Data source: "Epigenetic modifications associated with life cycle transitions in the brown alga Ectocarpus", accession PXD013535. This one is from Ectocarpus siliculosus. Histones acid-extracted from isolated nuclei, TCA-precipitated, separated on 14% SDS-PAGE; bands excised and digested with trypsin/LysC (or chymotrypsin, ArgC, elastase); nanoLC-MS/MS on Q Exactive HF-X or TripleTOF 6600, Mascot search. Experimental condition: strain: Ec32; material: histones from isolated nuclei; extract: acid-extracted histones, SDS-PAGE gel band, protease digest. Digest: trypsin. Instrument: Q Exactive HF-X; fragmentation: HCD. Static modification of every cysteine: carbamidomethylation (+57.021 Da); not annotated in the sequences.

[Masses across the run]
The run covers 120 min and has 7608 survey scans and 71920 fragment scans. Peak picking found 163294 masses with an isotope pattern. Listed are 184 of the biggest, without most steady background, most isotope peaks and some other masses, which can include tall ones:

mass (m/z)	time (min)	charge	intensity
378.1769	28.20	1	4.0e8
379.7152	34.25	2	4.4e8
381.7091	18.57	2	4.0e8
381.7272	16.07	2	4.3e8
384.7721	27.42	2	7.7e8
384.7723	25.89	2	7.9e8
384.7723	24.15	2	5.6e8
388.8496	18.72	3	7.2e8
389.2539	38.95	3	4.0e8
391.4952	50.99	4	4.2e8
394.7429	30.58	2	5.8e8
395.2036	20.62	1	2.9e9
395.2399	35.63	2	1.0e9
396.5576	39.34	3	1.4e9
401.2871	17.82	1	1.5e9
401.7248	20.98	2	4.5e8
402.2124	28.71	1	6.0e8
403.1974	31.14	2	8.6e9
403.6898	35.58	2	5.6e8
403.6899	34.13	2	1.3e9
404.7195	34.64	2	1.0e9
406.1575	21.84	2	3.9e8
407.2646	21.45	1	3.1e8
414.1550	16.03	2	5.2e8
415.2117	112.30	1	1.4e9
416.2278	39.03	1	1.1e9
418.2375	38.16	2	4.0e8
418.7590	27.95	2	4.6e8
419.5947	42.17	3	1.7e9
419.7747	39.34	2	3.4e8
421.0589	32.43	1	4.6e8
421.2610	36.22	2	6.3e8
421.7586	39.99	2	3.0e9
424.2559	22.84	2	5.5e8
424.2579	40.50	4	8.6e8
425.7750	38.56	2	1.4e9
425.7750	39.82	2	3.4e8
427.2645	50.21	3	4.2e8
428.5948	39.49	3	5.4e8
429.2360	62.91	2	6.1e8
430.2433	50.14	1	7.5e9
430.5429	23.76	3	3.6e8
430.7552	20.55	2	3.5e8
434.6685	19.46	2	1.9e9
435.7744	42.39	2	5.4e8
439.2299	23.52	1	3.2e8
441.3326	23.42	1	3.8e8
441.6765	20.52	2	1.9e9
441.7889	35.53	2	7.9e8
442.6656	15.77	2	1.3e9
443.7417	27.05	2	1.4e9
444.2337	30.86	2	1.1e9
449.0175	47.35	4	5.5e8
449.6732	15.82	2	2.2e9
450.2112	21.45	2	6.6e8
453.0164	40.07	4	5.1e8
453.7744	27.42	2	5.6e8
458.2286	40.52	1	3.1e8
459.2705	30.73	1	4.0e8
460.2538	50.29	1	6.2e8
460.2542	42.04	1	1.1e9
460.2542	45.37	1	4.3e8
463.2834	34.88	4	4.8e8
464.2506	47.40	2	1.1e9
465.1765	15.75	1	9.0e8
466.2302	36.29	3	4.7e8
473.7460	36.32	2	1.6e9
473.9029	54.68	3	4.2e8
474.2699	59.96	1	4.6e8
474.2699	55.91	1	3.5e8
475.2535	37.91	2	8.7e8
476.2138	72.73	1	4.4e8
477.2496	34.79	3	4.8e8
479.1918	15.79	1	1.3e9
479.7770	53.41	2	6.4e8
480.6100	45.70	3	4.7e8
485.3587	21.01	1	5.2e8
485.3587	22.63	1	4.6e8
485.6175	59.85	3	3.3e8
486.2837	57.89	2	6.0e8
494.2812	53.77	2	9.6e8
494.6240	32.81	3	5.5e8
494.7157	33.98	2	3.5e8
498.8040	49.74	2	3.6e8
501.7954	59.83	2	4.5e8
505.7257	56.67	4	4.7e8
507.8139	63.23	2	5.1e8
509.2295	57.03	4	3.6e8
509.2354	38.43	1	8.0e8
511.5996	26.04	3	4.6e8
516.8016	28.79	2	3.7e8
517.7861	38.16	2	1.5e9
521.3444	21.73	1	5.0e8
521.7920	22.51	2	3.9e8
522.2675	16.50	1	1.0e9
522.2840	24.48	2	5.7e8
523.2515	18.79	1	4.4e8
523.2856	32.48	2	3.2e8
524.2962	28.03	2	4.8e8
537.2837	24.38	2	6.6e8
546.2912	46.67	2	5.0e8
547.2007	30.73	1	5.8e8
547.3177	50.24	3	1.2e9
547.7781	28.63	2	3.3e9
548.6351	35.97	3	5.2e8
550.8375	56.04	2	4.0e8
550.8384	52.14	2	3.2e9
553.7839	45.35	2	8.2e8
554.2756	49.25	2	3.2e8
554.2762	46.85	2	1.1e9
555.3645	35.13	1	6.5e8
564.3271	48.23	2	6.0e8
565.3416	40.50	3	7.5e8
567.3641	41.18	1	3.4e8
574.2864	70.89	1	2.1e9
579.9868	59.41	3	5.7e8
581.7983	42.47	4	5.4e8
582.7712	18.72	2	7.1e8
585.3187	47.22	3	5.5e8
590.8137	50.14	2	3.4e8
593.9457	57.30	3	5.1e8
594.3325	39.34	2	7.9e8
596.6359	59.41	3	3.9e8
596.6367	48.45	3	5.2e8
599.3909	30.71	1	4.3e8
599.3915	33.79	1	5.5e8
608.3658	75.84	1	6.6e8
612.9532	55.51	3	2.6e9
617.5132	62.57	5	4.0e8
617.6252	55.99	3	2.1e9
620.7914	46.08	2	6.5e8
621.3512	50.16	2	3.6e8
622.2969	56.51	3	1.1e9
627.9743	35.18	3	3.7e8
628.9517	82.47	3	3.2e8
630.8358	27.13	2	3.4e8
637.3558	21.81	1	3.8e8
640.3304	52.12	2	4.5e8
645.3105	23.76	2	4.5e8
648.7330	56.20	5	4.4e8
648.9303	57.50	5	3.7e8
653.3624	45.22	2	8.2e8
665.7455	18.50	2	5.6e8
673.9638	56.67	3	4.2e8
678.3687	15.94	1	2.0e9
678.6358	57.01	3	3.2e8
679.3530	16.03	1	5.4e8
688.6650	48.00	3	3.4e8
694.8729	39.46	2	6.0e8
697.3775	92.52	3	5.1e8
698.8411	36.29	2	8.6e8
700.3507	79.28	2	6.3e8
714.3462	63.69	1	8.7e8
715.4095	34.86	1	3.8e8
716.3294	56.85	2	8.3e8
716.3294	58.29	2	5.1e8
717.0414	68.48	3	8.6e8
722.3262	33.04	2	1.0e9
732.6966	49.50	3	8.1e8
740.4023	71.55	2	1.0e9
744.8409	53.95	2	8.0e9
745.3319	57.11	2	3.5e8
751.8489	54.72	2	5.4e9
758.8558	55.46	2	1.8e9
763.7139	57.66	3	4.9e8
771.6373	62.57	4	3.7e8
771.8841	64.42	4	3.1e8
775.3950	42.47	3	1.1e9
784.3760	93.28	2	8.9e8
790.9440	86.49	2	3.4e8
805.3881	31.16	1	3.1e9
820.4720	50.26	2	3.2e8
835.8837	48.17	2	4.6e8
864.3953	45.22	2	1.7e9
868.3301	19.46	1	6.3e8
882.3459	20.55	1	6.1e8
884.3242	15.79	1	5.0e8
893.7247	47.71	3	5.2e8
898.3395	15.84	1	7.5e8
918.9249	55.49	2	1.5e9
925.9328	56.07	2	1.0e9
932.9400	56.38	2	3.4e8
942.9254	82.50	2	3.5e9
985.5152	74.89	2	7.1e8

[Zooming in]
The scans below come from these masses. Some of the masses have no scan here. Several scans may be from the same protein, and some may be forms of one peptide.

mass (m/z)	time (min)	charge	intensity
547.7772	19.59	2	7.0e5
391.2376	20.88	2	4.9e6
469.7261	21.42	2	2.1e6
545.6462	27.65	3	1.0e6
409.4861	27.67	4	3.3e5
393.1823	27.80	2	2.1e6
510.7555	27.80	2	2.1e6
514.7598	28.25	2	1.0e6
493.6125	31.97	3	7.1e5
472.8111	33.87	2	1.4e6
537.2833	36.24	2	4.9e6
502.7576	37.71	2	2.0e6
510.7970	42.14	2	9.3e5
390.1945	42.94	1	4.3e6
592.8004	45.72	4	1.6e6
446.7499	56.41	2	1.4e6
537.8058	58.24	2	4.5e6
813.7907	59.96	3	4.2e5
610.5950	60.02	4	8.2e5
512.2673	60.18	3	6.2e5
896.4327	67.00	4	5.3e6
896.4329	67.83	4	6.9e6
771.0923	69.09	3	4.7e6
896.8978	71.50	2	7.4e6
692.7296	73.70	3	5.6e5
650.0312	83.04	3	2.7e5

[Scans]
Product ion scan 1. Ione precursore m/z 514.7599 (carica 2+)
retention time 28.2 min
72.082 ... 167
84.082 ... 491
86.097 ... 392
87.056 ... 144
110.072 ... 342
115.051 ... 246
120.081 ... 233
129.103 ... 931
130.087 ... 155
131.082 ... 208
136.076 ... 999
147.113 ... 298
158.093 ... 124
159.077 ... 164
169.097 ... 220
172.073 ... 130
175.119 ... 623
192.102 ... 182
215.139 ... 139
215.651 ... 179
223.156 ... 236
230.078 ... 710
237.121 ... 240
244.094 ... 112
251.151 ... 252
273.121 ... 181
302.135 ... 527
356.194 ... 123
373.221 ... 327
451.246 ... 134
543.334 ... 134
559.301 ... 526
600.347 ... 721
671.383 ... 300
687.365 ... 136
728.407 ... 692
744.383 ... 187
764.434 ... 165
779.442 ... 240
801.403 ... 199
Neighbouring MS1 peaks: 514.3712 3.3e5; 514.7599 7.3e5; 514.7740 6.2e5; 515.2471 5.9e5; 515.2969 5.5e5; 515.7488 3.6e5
Assigned peaks:
ion	m/z
y1 +R	175.12
y3 +PT	373.22
y6 +GGL	600.35
y7 +A	671.38
y8 +G	728.41
b2 +GG	115.05
b3 +D	230.08
y1-17	158.09
y3-17	356.19
a2	87.06
internal GDA	244.09
Imm-L/I	86.10
Matches:
1. GGDAGAGGLPTR	99%
Protein: Amine oxidase domain-containing protein (Esi_0175_0031, D7FN60)

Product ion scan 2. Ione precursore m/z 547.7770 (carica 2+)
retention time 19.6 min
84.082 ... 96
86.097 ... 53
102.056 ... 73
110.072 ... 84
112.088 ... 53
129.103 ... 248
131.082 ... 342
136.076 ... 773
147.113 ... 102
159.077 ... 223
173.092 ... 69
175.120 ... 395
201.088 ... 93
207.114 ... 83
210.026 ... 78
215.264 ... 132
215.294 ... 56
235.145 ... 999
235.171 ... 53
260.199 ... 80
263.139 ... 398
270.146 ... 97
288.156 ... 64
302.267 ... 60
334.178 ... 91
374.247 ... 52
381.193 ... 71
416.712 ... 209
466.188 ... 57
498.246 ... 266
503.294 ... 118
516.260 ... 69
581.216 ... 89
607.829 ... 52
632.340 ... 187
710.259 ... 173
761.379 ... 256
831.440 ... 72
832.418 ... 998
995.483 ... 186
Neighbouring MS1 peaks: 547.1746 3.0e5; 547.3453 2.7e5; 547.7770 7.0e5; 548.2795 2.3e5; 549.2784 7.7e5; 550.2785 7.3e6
Assigned peaks:
ion	m/z
y1 +R	175.12
y3 +AK	374.25
y4 +E	503.29
y5 +E	632.34
y6 +E	761.38
y6^2	381.19
y7 +A	832.42
y7^2	416.71
y8 +Y	995.48
y8^2	498.25
b2 +VY	263.14
b3 +A	334.18
a2	235.15
internal AE-28	173.09
internal AE	201.09
Imm-K-17	84.08
Imm-E	102.06
Imm-R-17	112.09
Imm-Y	136.08
Matches:
1. VYAEEEAKR	99%
Protein: Eukaryotic initiation factor 2 alpha subunit (EIF2alpha, D7FRM5)

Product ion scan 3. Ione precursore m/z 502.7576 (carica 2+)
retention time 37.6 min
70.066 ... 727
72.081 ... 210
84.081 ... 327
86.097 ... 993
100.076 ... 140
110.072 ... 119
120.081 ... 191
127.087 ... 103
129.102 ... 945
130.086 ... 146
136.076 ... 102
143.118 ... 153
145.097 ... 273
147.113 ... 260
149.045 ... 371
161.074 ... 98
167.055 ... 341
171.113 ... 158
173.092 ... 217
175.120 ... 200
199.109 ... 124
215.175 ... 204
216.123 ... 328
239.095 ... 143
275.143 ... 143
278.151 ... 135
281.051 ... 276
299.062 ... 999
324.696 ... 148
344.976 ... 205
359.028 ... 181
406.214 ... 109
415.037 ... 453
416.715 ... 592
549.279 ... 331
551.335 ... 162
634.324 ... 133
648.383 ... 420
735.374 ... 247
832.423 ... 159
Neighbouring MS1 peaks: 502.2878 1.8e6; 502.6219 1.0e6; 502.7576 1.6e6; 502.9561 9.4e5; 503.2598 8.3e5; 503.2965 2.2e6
Assigned peaks:
ion	m/z
y1 +K	147.11
y2 +M	278.15
y4 +GA	406.21
y6 +LD	634.32
y7 +T	735.37
y8 +P	832.42
y8^2	416.72
b2 +AT	173.09
y1-18	129.10
y1-17	130.09
a2	145.10
Imm-P	70.07
Imm-K-17	84.08
Imm-L/I	86.10
Matches:
1. ATPTLDGAMK	99%
Protein: Amine oxidase domain-containing protein (Esi_0175_0031, D7FN60)

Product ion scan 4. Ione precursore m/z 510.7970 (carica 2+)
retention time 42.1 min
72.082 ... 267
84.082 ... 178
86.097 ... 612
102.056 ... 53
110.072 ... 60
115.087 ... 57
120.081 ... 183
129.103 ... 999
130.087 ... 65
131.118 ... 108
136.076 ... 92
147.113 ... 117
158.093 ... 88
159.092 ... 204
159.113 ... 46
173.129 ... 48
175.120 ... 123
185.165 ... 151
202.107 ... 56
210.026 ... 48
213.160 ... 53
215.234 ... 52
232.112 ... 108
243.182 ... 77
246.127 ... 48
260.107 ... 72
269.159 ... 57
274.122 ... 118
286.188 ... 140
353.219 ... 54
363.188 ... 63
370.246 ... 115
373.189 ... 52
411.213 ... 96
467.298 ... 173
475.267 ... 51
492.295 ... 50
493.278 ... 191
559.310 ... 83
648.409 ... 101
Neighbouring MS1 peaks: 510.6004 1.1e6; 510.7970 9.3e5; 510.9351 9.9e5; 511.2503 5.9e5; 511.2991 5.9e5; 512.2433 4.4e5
Assigned peaks: none made
Matches: none found

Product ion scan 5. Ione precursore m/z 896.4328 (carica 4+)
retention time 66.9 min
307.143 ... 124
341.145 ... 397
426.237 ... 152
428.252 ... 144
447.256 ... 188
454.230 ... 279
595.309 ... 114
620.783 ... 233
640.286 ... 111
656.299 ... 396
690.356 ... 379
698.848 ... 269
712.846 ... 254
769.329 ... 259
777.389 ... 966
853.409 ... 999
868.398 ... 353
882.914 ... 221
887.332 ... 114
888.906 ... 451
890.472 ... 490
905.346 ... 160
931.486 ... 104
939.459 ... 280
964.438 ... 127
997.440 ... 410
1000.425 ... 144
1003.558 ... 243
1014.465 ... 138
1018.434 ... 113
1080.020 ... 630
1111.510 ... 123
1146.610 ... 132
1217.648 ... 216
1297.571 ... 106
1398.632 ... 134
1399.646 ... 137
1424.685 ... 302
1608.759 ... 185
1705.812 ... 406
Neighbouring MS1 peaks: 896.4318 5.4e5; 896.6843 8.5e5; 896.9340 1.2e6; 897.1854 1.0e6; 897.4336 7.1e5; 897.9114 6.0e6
Assigned peaks: none made
Matches: unassigned

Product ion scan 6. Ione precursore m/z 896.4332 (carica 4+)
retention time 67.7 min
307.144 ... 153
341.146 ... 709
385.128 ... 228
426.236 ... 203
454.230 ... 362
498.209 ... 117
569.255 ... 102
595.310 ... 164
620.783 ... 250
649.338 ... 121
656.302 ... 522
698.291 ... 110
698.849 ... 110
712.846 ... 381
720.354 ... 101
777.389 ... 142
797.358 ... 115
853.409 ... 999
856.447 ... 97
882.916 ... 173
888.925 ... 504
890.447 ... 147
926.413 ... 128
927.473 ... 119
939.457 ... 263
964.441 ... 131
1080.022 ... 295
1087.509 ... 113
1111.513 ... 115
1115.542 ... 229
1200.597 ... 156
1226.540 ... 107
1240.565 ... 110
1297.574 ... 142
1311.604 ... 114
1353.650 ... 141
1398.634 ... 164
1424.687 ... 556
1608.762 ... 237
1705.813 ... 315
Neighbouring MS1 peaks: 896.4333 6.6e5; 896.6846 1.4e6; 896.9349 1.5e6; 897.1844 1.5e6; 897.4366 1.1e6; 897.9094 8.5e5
Assigned peaks: none made
Matches: no confident match

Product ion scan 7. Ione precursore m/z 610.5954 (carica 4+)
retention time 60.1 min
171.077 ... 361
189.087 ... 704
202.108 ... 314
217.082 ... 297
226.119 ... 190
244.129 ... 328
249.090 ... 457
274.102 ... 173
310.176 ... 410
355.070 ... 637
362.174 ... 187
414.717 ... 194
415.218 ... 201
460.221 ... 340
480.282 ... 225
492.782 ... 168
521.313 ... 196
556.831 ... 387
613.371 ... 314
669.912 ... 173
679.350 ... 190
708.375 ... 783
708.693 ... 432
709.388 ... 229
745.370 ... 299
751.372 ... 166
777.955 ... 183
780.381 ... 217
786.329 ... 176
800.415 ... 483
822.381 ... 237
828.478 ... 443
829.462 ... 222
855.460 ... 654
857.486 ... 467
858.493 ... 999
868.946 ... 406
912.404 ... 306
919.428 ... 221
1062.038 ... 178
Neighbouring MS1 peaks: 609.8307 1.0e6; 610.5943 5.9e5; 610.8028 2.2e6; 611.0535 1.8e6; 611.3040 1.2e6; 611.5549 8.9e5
Assigned peaks:
ion	m/z
y9^2	521.31
y10^2 +A	556.83
y11^2 +I	613.37
y12^2 +L	669.91
y14^2 +TD	777.96
y15^2 +T	828.48
b3 +SGV	244.13
b3-18	226.12
Matches:
1. SGVLAGEAVTTDLIAGESRPIVRK	90%
Protein: Amine oxidase domain-containing protein (Esi_0175_0031, D7FN60)

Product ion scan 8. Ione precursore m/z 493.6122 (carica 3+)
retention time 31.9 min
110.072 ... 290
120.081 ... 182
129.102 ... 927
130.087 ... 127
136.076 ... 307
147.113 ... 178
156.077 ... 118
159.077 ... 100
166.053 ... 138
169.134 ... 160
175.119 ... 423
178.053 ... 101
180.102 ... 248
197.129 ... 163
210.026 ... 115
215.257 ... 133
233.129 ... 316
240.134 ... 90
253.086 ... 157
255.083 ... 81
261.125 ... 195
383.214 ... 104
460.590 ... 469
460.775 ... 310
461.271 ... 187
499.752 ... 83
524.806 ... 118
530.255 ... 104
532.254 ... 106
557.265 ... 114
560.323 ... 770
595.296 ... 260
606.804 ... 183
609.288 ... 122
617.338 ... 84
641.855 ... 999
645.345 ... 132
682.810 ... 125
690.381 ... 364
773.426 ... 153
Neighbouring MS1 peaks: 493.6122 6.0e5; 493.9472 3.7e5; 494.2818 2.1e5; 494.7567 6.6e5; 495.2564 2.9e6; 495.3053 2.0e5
Assigned peaks:
ion	m/z
y1 +R	175.12
y8^2	460.78
y9^2 +Q	524.81
y10^2 +A	560.32
y11^2 +Y	641.86
y12^2 +P	690.38
y12^3	460.59
b2 +VP	197.13
a2	169.13
Imm-Y	136.08
Matches:
1. VPYAQPAQRPPVR	98%
Protein: Amine oxidase domain-containing protein (Esi_0175_0031, D7FN60)

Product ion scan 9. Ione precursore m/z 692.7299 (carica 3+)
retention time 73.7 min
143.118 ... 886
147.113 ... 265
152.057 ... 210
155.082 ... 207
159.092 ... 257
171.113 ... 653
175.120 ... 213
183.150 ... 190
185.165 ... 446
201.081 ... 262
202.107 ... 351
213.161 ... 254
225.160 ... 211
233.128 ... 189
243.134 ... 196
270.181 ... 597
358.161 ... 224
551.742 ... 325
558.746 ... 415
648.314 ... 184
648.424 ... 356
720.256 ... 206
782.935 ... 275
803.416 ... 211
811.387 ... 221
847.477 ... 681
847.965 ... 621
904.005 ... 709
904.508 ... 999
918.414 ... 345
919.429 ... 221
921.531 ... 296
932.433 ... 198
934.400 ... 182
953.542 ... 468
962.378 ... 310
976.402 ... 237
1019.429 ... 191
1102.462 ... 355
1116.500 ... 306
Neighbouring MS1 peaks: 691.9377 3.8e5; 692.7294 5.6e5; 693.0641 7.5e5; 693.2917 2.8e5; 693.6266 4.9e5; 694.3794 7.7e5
Assigned peaks:
ion	m/z
y1 +K	147.11
y7	921.53
y13^2	782.94
y15^2 +LE	904.01
y16^2 +V	953.54
b2 +GL	171.11
b3 +V	270.18
y7-17	904.51
a2	143.12
internal LV-28	185.17
internal LV	213.16
internal LE	243.13
internal LED	358.16
Imm-W	159.09
Matches:
1. GLVLEDLSTKVSWPLYKK	90%
Protein: Eukaryotic initiation factor 2 alpha subunit (EIF2alpha, D7FRM5)

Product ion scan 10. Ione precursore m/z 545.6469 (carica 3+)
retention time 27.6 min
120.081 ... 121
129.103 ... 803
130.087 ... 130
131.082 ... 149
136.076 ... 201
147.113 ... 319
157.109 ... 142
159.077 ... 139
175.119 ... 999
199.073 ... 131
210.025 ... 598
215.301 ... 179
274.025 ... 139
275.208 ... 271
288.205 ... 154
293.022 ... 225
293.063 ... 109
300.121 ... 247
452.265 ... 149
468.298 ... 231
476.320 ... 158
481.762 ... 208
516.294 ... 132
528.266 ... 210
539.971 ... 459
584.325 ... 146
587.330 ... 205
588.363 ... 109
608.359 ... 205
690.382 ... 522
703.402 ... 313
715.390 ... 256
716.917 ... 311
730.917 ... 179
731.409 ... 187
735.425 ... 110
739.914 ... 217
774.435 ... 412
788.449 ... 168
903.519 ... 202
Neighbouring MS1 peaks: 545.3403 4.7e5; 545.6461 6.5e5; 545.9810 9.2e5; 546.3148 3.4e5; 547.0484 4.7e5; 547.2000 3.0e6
Assigned peaks:
ion	m/z
y1 +R	175.12
y4 +PPV	468.30
y12^2	690.38
y13^2 +V	739.91
b4	516.29
b5 +A	587.33
b6 +Q	715.39
b10^2	584.33
b13^2 +PPV	730.92
y1-18	157.11
y6-17	735.43
y8-17	903.52
y8-17^2	452.27
y13-17^2	731.41
parent-17^3	539.97
Imm-Y	136.08
Matches:
1. RVPYAQPAQRPPVR	99%
Protein: Amine oxidase domain-containing protein (Esi_0175_0031, D7FN60)

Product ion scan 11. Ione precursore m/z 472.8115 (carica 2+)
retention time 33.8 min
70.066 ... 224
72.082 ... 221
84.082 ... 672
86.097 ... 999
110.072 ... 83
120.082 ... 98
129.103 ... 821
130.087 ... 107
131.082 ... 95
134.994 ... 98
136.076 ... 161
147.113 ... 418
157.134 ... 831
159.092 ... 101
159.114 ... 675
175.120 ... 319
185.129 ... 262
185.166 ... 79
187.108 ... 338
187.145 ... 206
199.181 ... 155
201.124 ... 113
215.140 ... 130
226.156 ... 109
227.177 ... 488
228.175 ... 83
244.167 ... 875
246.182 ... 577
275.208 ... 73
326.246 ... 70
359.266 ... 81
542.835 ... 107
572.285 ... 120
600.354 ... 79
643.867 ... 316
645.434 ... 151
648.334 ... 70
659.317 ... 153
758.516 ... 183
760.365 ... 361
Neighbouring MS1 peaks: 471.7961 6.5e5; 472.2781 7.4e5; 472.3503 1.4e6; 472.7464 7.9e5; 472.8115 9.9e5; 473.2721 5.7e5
Assigned peaks:
ion	m/z
y1 +K	147.11
y2 +K	275.21
y6	645.43
y7 +L	758.52
b2 +SV	187.11
y1-18	129.10
y1-17	130.09
a2	159.11
Imm-V	72.08
Imm-K-17	84.08
Imm-L/I	86.10
Matches:
1. SVLTLGVKK	98%
Protein: Amine oxidase domain-containing protein (Esi_0175_0031, D7FN60)

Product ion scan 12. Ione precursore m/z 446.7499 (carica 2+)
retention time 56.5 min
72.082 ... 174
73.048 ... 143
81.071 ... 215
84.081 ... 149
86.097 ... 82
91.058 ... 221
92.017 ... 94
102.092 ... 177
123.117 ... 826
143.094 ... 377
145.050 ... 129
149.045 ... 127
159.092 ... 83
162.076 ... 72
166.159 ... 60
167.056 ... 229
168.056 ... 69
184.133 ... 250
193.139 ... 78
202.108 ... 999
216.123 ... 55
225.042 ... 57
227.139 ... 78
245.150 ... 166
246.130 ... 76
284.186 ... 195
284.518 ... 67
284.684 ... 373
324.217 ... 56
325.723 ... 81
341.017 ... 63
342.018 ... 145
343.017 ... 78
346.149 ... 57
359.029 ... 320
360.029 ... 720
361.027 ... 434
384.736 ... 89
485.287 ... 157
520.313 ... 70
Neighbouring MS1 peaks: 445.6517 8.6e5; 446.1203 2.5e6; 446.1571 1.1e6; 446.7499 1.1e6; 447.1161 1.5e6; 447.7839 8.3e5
Assigned peaks:
ion	m/z
y4	520.31
Imm-V	72.08
Imm-K-17	84.08
Imm-L/I	86.10
Imm-W	159.09
Matches:
1. VSWPLYK	60%
2. other	40%
Protein: Eukaryotic initiation factor 2 alpha subunit (EIF2alpha, D7FRM5), if the peptide is right

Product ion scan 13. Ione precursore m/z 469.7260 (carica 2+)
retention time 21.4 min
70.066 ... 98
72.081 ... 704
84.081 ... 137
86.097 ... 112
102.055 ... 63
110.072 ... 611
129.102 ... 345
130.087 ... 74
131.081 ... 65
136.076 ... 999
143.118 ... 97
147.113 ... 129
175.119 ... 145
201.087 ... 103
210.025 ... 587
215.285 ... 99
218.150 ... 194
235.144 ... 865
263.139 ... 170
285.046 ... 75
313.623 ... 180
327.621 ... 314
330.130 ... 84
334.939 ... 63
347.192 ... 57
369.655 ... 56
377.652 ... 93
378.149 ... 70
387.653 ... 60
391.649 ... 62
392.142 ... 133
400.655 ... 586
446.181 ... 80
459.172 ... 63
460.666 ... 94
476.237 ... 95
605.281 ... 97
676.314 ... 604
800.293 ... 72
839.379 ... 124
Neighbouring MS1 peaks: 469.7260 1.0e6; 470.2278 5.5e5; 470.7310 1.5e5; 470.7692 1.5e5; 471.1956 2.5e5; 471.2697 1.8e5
Against scan 2, the neutral mass is about 156.10 Da lighter. The peaks in common include scan 2's b2. Moved by the same mass: that scan's y3 to 218.15 (y2 here), y4 to 347.19 (y3 here), y5 to 476.24 (y4 here), y6 to 605.28 (y5 here), y7 to 676.31 (y6 here).
Assigned peaks:
ion	m/z
y1 +K	147.11
y2 +A	218.15
y3 +E	347.19
y4 +E	476.24
y5 +E	605.28
y6 +A	676.31
y7 +Y	839.38
b2 +VY	263.14
y1-18	129.10
y1-17	130.09
a2	235.14
internal AE	201.09
internal AEE	330.13
internal AEEE	459.17
Imm-V	72.08
Imm-K-17	84.08
Imm-E	102.06
Imm-Y	136.08
Matches:
1. VYAEEEAK	99%
Protein: Eukaryotic initiation factor 2 alpha subunit (EIF2alpha, D7FRM5)

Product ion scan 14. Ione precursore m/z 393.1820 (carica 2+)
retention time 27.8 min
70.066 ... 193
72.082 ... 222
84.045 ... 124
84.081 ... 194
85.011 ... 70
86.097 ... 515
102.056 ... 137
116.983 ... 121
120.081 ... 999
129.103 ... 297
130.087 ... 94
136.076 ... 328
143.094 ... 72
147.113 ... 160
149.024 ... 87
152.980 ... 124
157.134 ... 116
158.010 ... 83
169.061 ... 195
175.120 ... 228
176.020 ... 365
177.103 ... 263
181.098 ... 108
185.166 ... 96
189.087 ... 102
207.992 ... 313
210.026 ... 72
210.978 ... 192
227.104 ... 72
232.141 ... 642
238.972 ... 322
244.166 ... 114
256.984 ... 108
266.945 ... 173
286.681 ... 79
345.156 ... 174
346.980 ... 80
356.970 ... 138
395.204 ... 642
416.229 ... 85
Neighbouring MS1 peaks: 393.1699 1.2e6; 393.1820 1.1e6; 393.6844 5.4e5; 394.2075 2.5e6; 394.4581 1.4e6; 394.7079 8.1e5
Assigned peaks:
ion	m/z
y1 +R	175.12
y2 +G	232.14
y3 +Y	395.20
b2-18	169.06
a1	102.06
Imm-E-18	84.05
Imm-F	120.08
Imm-Y	136.08
Matches:
1. EGGFYGR	40%
2. other	60%
Protein: Amine oxidase domain-containing protein (Esi_0175_0031, D7FN60), if the peptide is right

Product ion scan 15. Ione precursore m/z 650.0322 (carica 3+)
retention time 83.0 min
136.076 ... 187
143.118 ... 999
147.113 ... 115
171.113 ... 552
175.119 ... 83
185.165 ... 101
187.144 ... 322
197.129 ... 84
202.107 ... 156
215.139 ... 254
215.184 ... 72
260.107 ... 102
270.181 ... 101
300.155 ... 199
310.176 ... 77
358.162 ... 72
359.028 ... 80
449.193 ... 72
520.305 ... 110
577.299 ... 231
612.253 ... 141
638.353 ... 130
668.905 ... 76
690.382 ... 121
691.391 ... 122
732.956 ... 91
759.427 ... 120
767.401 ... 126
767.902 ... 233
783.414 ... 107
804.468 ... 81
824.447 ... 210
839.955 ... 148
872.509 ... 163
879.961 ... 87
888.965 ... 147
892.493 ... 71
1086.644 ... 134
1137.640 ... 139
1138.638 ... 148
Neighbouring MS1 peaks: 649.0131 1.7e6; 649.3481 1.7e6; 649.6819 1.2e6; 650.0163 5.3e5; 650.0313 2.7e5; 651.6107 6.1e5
Against scan 9, the neutral mass is about 128.09 Da lighter. The peaks in common include scan 9's b2, b3 and y1. Moved by the same mass, divided by the ion's charge: scan 9's y15^2 to 839.96 (y14^2 here).
Assigned peaks:
ion	m/z
y1 +K	147.11
y2 +Y	310.18
y7	892.49
y13^2	783.41
y14^2 +L	839.96
b2 +GL	171.11
b3 +V	270.18
b11-17	1138.64
a2	143.12
internal LED	358.16
Imm-Y	136.08
Matches:
1. GLVLEDLSTKVSWPLYK	90%
Protein: Eukaryotic initiation factor 2 alpha subunit (EIF2alpha, D7FRM5)

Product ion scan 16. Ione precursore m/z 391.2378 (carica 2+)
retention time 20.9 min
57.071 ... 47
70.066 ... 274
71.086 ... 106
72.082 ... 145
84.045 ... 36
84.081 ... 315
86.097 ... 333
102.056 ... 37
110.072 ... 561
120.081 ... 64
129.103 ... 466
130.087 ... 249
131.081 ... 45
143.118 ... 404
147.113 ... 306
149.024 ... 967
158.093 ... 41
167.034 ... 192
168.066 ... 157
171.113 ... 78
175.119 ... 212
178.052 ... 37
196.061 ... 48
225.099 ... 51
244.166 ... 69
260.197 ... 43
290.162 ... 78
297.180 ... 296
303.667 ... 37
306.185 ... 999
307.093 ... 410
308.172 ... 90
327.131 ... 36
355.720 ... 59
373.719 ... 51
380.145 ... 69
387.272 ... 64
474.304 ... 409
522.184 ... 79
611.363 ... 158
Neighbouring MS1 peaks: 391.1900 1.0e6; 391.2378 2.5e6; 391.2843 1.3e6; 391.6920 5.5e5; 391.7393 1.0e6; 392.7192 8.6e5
Assigned peaks:
ion	m/z
y1 +R	175.12
y3 +VL	387.27
y4 +S	474.30
y5 +H	611.36
y5^2	306.19
y6^2 +V	355.72
b2 +AV	171.11
b3 +H	308.17
y1-17	158.09
y5-18^2	297.18
b3-18	290.16
a2	143.12
internal HS	225.10
Imm-V	72.08
Imm-L/I	86.10
Imm-H	110.07
Matches:
1. AVHSVLR	75%
2. other	25%
Protein: Eukaryotic initiation factor 2 alpha subunit (EIF2alpha, D7FRM5), if the peptide is right

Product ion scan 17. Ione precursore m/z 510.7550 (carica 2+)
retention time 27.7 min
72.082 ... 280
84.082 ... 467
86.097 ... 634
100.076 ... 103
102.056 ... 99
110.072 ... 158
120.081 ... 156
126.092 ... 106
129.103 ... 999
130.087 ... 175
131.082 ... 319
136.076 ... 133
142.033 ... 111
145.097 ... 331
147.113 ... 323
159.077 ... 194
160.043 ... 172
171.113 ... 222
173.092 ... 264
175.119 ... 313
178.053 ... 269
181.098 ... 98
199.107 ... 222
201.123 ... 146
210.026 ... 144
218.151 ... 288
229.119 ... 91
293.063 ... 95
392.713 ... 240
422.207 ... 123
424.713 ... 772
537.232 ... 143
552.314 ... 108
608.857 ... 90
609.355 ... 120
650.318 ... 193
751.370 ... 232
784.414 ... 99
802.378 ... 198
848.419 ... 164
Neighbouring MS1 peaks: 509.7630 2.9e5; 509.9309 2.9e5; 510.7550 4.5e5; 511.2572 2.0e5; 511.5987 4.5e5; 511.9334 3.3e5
Relative to scan 3, the neutral mass is about 15.99 Da heavier. The peaks in common include scan 3's b2 and y1. Shifted by that mass, divided by the ion's charge: that scan's y4 to 422.21, y6 to 650.32, y7 to 751.37, y8 to 848.42, y8^2 to 424.71.
Assigned peaks:
ion	m/z
y1 +K	147.11
y4 +GAM[+15.9949]	422.21
y5 +D	537.23
y6 +L	650.32
y7 +T	751.37
y8 +P	848.42
y8^2	424.71
b2 +AT	173.09
y1-18	129.10
y1-17	130.09
y8-64^2	392.71
a2	145.10
Imm-K-17	84.08
Imm-L/I	86.10
Matches:
1. ATPTLDGAM[+15.9949]K	99%
Protein: Amine oxidase domain-containing protein (Esi_0175_0031, D7FN60)

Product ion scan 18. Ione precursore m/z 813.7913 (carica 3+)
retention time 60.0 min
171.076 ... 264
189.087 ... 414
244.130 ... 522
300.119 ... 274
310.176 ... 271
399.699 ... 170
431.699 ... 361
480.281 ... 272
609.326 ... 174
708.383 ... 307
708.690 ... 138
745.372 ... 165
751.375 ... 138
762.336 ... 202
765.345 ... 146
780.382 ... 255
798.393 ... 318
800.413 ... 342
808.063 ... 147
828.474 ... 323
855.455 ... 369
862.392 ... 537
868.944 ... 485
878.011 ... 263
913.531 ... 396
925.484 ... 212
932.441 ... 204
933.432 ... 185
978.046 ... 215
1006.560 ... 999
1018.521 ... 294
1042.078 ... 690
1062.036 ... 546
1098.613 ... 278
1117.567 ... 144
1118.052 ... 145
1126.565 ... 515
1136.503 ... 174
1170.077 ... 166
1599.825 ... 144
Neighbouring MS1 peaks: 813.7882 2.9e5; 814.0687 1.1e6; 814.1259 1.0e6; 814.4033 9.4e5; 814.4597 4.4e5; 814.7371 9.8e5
Assigned peaks:
ion	m/z
y15^2	828.47
y16^2 +V	878.01
y17^2 +A	913.53
y18^2 +E	978.05
y19^2 +G	1006.56
y20^2 +A	1042.08
y21^2 +L	1098.61
b3 +SGV	244.13
Matches:
1. SGVLAGEAVTTDLIAGESRPIVRK	90%
Protein: Amine oxidase domain-containing protein (Esi_0175_0031, D7FN60)

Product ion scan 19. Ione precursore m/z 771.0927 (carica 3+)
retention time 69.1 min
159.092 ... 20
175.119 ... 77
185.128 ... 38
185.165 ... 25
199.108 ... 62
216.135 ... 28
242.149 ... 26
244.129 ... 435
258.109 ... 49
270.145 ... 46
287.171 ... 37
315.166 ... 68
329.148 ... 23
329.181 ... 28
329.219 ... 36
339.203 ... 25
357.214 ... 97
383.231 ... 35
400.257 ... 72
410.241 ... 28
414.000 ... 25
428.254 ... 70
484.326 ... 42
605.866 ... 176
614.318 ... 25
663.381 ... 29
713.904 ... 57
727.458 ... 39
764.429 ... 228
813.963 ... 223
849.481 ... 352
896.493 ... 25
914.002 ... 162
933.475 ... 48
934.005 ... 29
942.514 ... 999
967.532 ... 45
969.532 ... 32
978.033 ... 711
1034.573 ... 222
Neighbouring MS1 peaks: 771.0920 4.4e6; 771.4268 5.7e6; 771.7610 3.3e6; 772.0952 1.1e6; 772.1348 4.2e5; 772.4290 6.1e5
Against scan 18, the neutral mass is about 128.10 Da lighter. Recurring here: that scan's b3. Shifted by that mass, divided by the ion's charge: scan 18's y15^2 to 764.43 (y14^2 here), y16^2 to 813.96 (y15^2 here), y17^2 to 849.48 (y16^2 here), y18^2 to 914.00 (y17^2 here), y19^2 to 942.51 (y18^2 here).
Assigned peaks:
ion	m/z
y1 +R	175.12
y4 +PIV	484.33
y6 +SR	727.46
y11^2	605.87
y12^2 +D	663.38
y13^2 +T	713.90
y14^2 +T	764.43
y15^2 +V	813.96
y16^2 +A	849.48
y17^2 +E	914.00
y18^2 +G	942.51
y19^2 +A	978.03
y20^2 +L	1034.57
b3 +SGV	244.13
b4 +L	357.21
b5 +A	428.25
b7 +GE	614.32
y8-17	896.49
y9-17	967.53
y18-17^2	934.01
b4-18	339.20
b5-18	410.24
a3	216.14
a4	329.22
a5	400.26
internal LA	185.13
internal LAG	242.15
internal AGE	258.11
internal AGEA	329.15
Matches:
1. SGVLAGEAVTTDLIAGESRPIVR	99%
Protein: Amine oxidase domain-containing protein (Esi_0175_0031, D7FN60)

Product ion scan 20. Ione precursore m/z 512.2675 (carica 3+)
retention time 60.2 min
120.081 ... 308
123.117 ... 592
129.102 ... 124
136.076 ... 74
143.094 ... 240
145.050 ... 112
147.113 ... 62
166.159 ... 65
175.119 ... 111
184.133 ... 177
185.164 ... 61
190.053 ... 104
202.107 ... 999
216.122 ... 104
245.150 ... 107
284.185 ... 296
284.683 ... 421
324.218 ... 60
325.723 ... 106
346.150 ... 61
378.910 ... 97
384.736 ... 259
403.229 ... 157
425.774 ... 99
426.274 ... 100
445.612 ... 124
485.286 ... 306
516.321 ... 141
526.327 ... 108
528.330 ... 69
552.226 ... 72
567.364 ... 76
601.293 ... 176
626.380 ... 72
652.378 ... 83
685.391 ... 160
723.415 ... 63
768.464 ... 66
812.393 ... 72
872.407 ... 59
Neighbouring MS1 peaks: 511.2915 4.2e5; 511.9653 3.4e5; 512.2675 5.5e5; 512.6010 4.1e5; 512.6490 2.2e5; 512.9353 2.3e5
Assigned peaks:
ion	m/z
y1 +R	175.12
y3 +LD	403.23
b5	601.29
b8 +VDG	872.41
b2-17^2	120.08
Matches:
1. VRTDEVDGFLLDR	90%
Protein: Amine oxidase domain-containing protein (Esi_0175_0031, D7FN60)

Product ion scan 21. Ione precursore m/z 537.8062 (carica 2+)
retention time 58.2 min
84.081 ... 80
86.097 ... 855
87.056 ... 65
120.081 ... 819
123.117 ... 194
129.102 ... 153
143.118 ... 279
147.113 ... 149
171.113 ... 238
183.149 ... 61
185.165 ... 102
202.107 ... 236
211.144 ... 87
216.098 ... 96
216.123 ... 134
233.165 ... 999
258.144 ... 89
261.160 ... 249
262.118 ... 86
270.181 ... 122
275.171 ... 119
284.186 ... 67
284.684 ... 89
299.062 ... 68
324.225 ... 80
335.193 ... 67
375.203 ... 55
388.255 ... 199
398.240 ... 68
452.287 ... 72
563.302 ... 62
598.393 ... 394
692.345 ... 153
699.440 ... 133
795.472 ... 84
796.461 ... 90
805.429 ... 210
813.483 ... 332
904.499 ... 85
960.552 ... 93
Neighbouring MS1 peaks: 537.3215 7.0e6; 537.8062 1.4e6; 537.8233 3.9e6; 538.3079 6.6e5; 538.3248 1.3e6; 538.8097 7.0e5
Relative to scan 15, the neutral mass is about 873.48 Da lighter. The peaks in common include that scan's b2, b3 and y1.
Assigned peaks:
ion	m/z
y1 +K	147.11
y3 +ST	335.19
y5 +DL	563.30
y6 +E	692.35
y7 +L	805.43
y8 +V	904.50
b2 +GL	171.11
b3 +V	270.18
y1-18	129.10
a2	143.12
Imm-K-17	84.08
Imm-L/I	86.10
Matches:
1. GLVLEDLSTK	99%
Protein: Eukaryotic initiation factor 2 alpha subunit (EIF2alpha, D7FRM5)
Likely also present: LFNTPILQK, charge 2, m/z 537.32; its peaks: b2 261.16, y2 275.17, b3 375.20, y3 388.26, y5 598.39, y6 699.44, y7 813.48, y8 960.55

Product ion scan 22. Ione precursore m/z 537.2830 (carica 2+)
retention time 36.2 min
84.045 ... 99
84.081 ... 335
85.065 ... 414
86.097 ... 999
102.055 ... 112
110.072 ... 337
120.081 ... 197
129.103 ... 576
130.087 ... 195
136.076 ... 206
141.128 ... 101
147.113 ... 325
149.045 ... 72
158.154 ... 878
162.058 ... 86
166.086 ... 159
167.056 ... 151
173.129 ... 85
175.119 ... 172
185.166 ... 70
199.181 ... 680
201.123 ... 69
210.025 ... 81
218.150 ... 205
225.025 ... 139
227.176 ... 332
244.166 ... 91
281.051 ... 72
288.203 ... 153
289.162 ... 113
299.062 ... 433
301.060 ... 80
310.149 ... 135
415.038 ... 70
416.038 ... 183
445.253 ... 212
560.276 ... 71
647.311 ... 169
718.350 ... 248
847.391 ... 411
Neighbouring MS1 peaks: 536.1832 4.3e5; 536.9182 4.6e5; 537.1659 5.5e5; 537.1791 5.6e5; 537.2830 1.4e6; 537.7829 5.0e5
Assigned peaks:
ion	m/z
y1 +R	175.12
y3 +GG	289.16
y5 +GV	445.25
y6 +D	560.28
y7 +S	647.31
y8 +A	718.35
y9 +E	847.39
b2 +LL	227.18
a2	199.18
Imm-E-18	84.05
Imm-L/I	86.10
Imm-E	102.06
Matches:
1. LLEASDGVGGR	99%
Protein: Amine oxidase domain-containing protein (Esi_0175_0031, D7FN60)

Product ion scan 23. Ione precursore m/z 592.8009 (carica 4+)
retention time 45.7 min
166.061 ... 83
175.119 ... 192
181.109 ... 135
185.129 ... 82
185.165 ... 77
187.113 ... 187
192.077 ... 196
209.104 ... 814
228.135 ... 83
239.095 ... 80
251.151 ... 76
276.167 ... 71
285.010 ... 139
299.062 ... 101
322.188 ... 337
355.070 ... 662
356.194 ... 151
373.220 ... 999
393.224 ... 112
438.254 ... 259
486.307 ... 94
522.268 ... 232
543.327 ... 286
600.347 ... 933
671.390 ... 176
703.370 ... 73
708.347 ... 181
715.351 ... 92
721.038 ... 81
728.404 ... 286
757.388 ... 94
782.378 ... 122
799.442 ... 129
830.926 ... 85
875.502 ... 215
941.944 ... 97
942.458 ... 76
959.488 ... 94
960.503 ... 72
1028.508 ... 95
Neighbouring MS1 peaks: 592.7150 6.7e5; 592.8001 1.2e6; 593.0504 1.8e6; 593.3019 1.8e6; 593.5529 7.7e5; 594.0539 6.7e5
Against scan 1, this peptide measures about 1339.67 Da heavier. Shared peaks include scan 1's y1, y3, y6, y7 and y8.
Assigned peaks:
ion	m/z
y1 +R	175.12
y2 +T	276.17
y3 +P	373.22
y3^2	187.11
y4 +L	486.31
y5 +G	543.33
y6 +G	600.35
y7 +A	671.39
y8 +G	728.40
y9 +A	799.44
y12 +GGD	1028.51
y16^2	757.39
y17^2 +F	830.93
b2 +AH	209.10
b3 +L	322.19
b4 +A	393.22
b5 +E	522.27
b6 +W	708.35
b19^2	941.94
y3-17	356.19
a2	181.11
internal LA	185.13
internal GGL	228.14
internal HL	251.15
Matches:
1. AHLAEWFDKNKGGDAGAGGLPTR	99%
Protein: Amine oxidase domain-containing protein (Esi_0175_0031, D7FN60)

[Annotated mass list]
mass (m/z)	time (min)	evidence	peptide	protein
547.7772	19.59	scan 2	VYAEEEAKR	EIF2alpha
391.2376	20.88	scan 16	AVHSVLR (uncertain)	EIF2alpha, if the peptide is right
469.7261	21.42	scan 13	VYAEEEAK	EIF2alpha
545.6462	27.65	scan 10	RVPYAQPAQRPPVR	Amine oxidase domain-containing protein (D7FN60)
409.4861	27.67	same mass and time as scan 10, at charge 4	RVPYAQPAQRPPVR	Amine oxidase domain-containing protein (D7FN60)
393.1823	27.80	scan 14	EGGFYGR (only a guess)	Amine oxidase domain-containing protein (D7FN60), if the peptide is right
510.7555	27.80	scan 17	ATPTLDGAM[+15.9949]K	Amine oxidase domain-containing protein (D7FN60)
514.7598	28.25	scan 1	GGDAGAGGLPTR	Amine oxidase domain-containing protein (D7FN60)
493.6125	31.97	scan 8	VPYAQPAQRPPVR	Amine oxidase domain-containing protein (D7FN60)
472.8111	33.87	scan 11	SVLTLGVKK	Amine oxidase domain-containing protein (D7FN60)
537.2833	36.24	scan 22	LLEASDGVGGR	Amine oxidase domain-containing protein (D7FN60)
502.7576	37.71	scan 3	ATPTLDGAMK	Amine oxidase domain-containing protein (D7FN60)
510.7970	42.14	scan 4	unknown	-
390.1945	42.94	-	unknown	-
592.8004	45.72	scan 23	AHLAEWFDKNKGGDAGAGGLPTR	Amine oxidase domain-containing protein (D7FN60)
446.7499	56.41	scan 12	VSWPLYK (uncertain)	EIF2alpha, if the peptide is right
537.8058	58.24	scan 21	GLVLEDLSTK	EIF2alpha
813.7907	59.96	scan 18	SGVLAGEAVTTDLIAGESRPIVRK	Amine oxidase domain-containing protein (D7FN60)
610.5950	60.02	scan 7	SGVLAGEAVTTDLIAGESRPIVRK	Amine oxidase domain-containing protein (D7FN60)
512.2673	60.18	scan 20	VRTDEVDGFLLDR	Amine oxidase domain-containing protein (D7FN60)
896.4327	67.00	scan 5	unknown	-
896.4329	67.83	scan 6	unknown	-
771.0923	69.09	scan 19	SGVLAGEAVTTDLIAGESRPIVR	Amine oxidase domain-containing protein (D7FN60)
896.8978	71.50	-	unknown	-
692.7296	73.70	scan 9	GLVLEDLSTKVSWPLYKK	EIF2alpha
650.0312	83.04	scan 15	GLVLEDLSTKVSWPLYK	EIF2alpha

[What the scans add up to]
- Scans 1, 3, 7, 8, 10, 11, 17, 18, 19, 20, 22 and 23: 10 peptides of Amine oxidase domain-containing protein (Esi_0175_0031, D7FN60). These scans cover residues 75-83, 116-139, 481-503, 517-530 and 553-586 of its 598 residues. Scan 14 may belong here too.
- Scans 2, 9, 13, 15 and 21: 5 peptides of Eukaryotic initiation factor 2 alpha subunit (EIF2alpha, D7FRM5). These scans cover residues 8-16 and 135-152 of its 234 residues. Scans 12 and 16 may belong here too.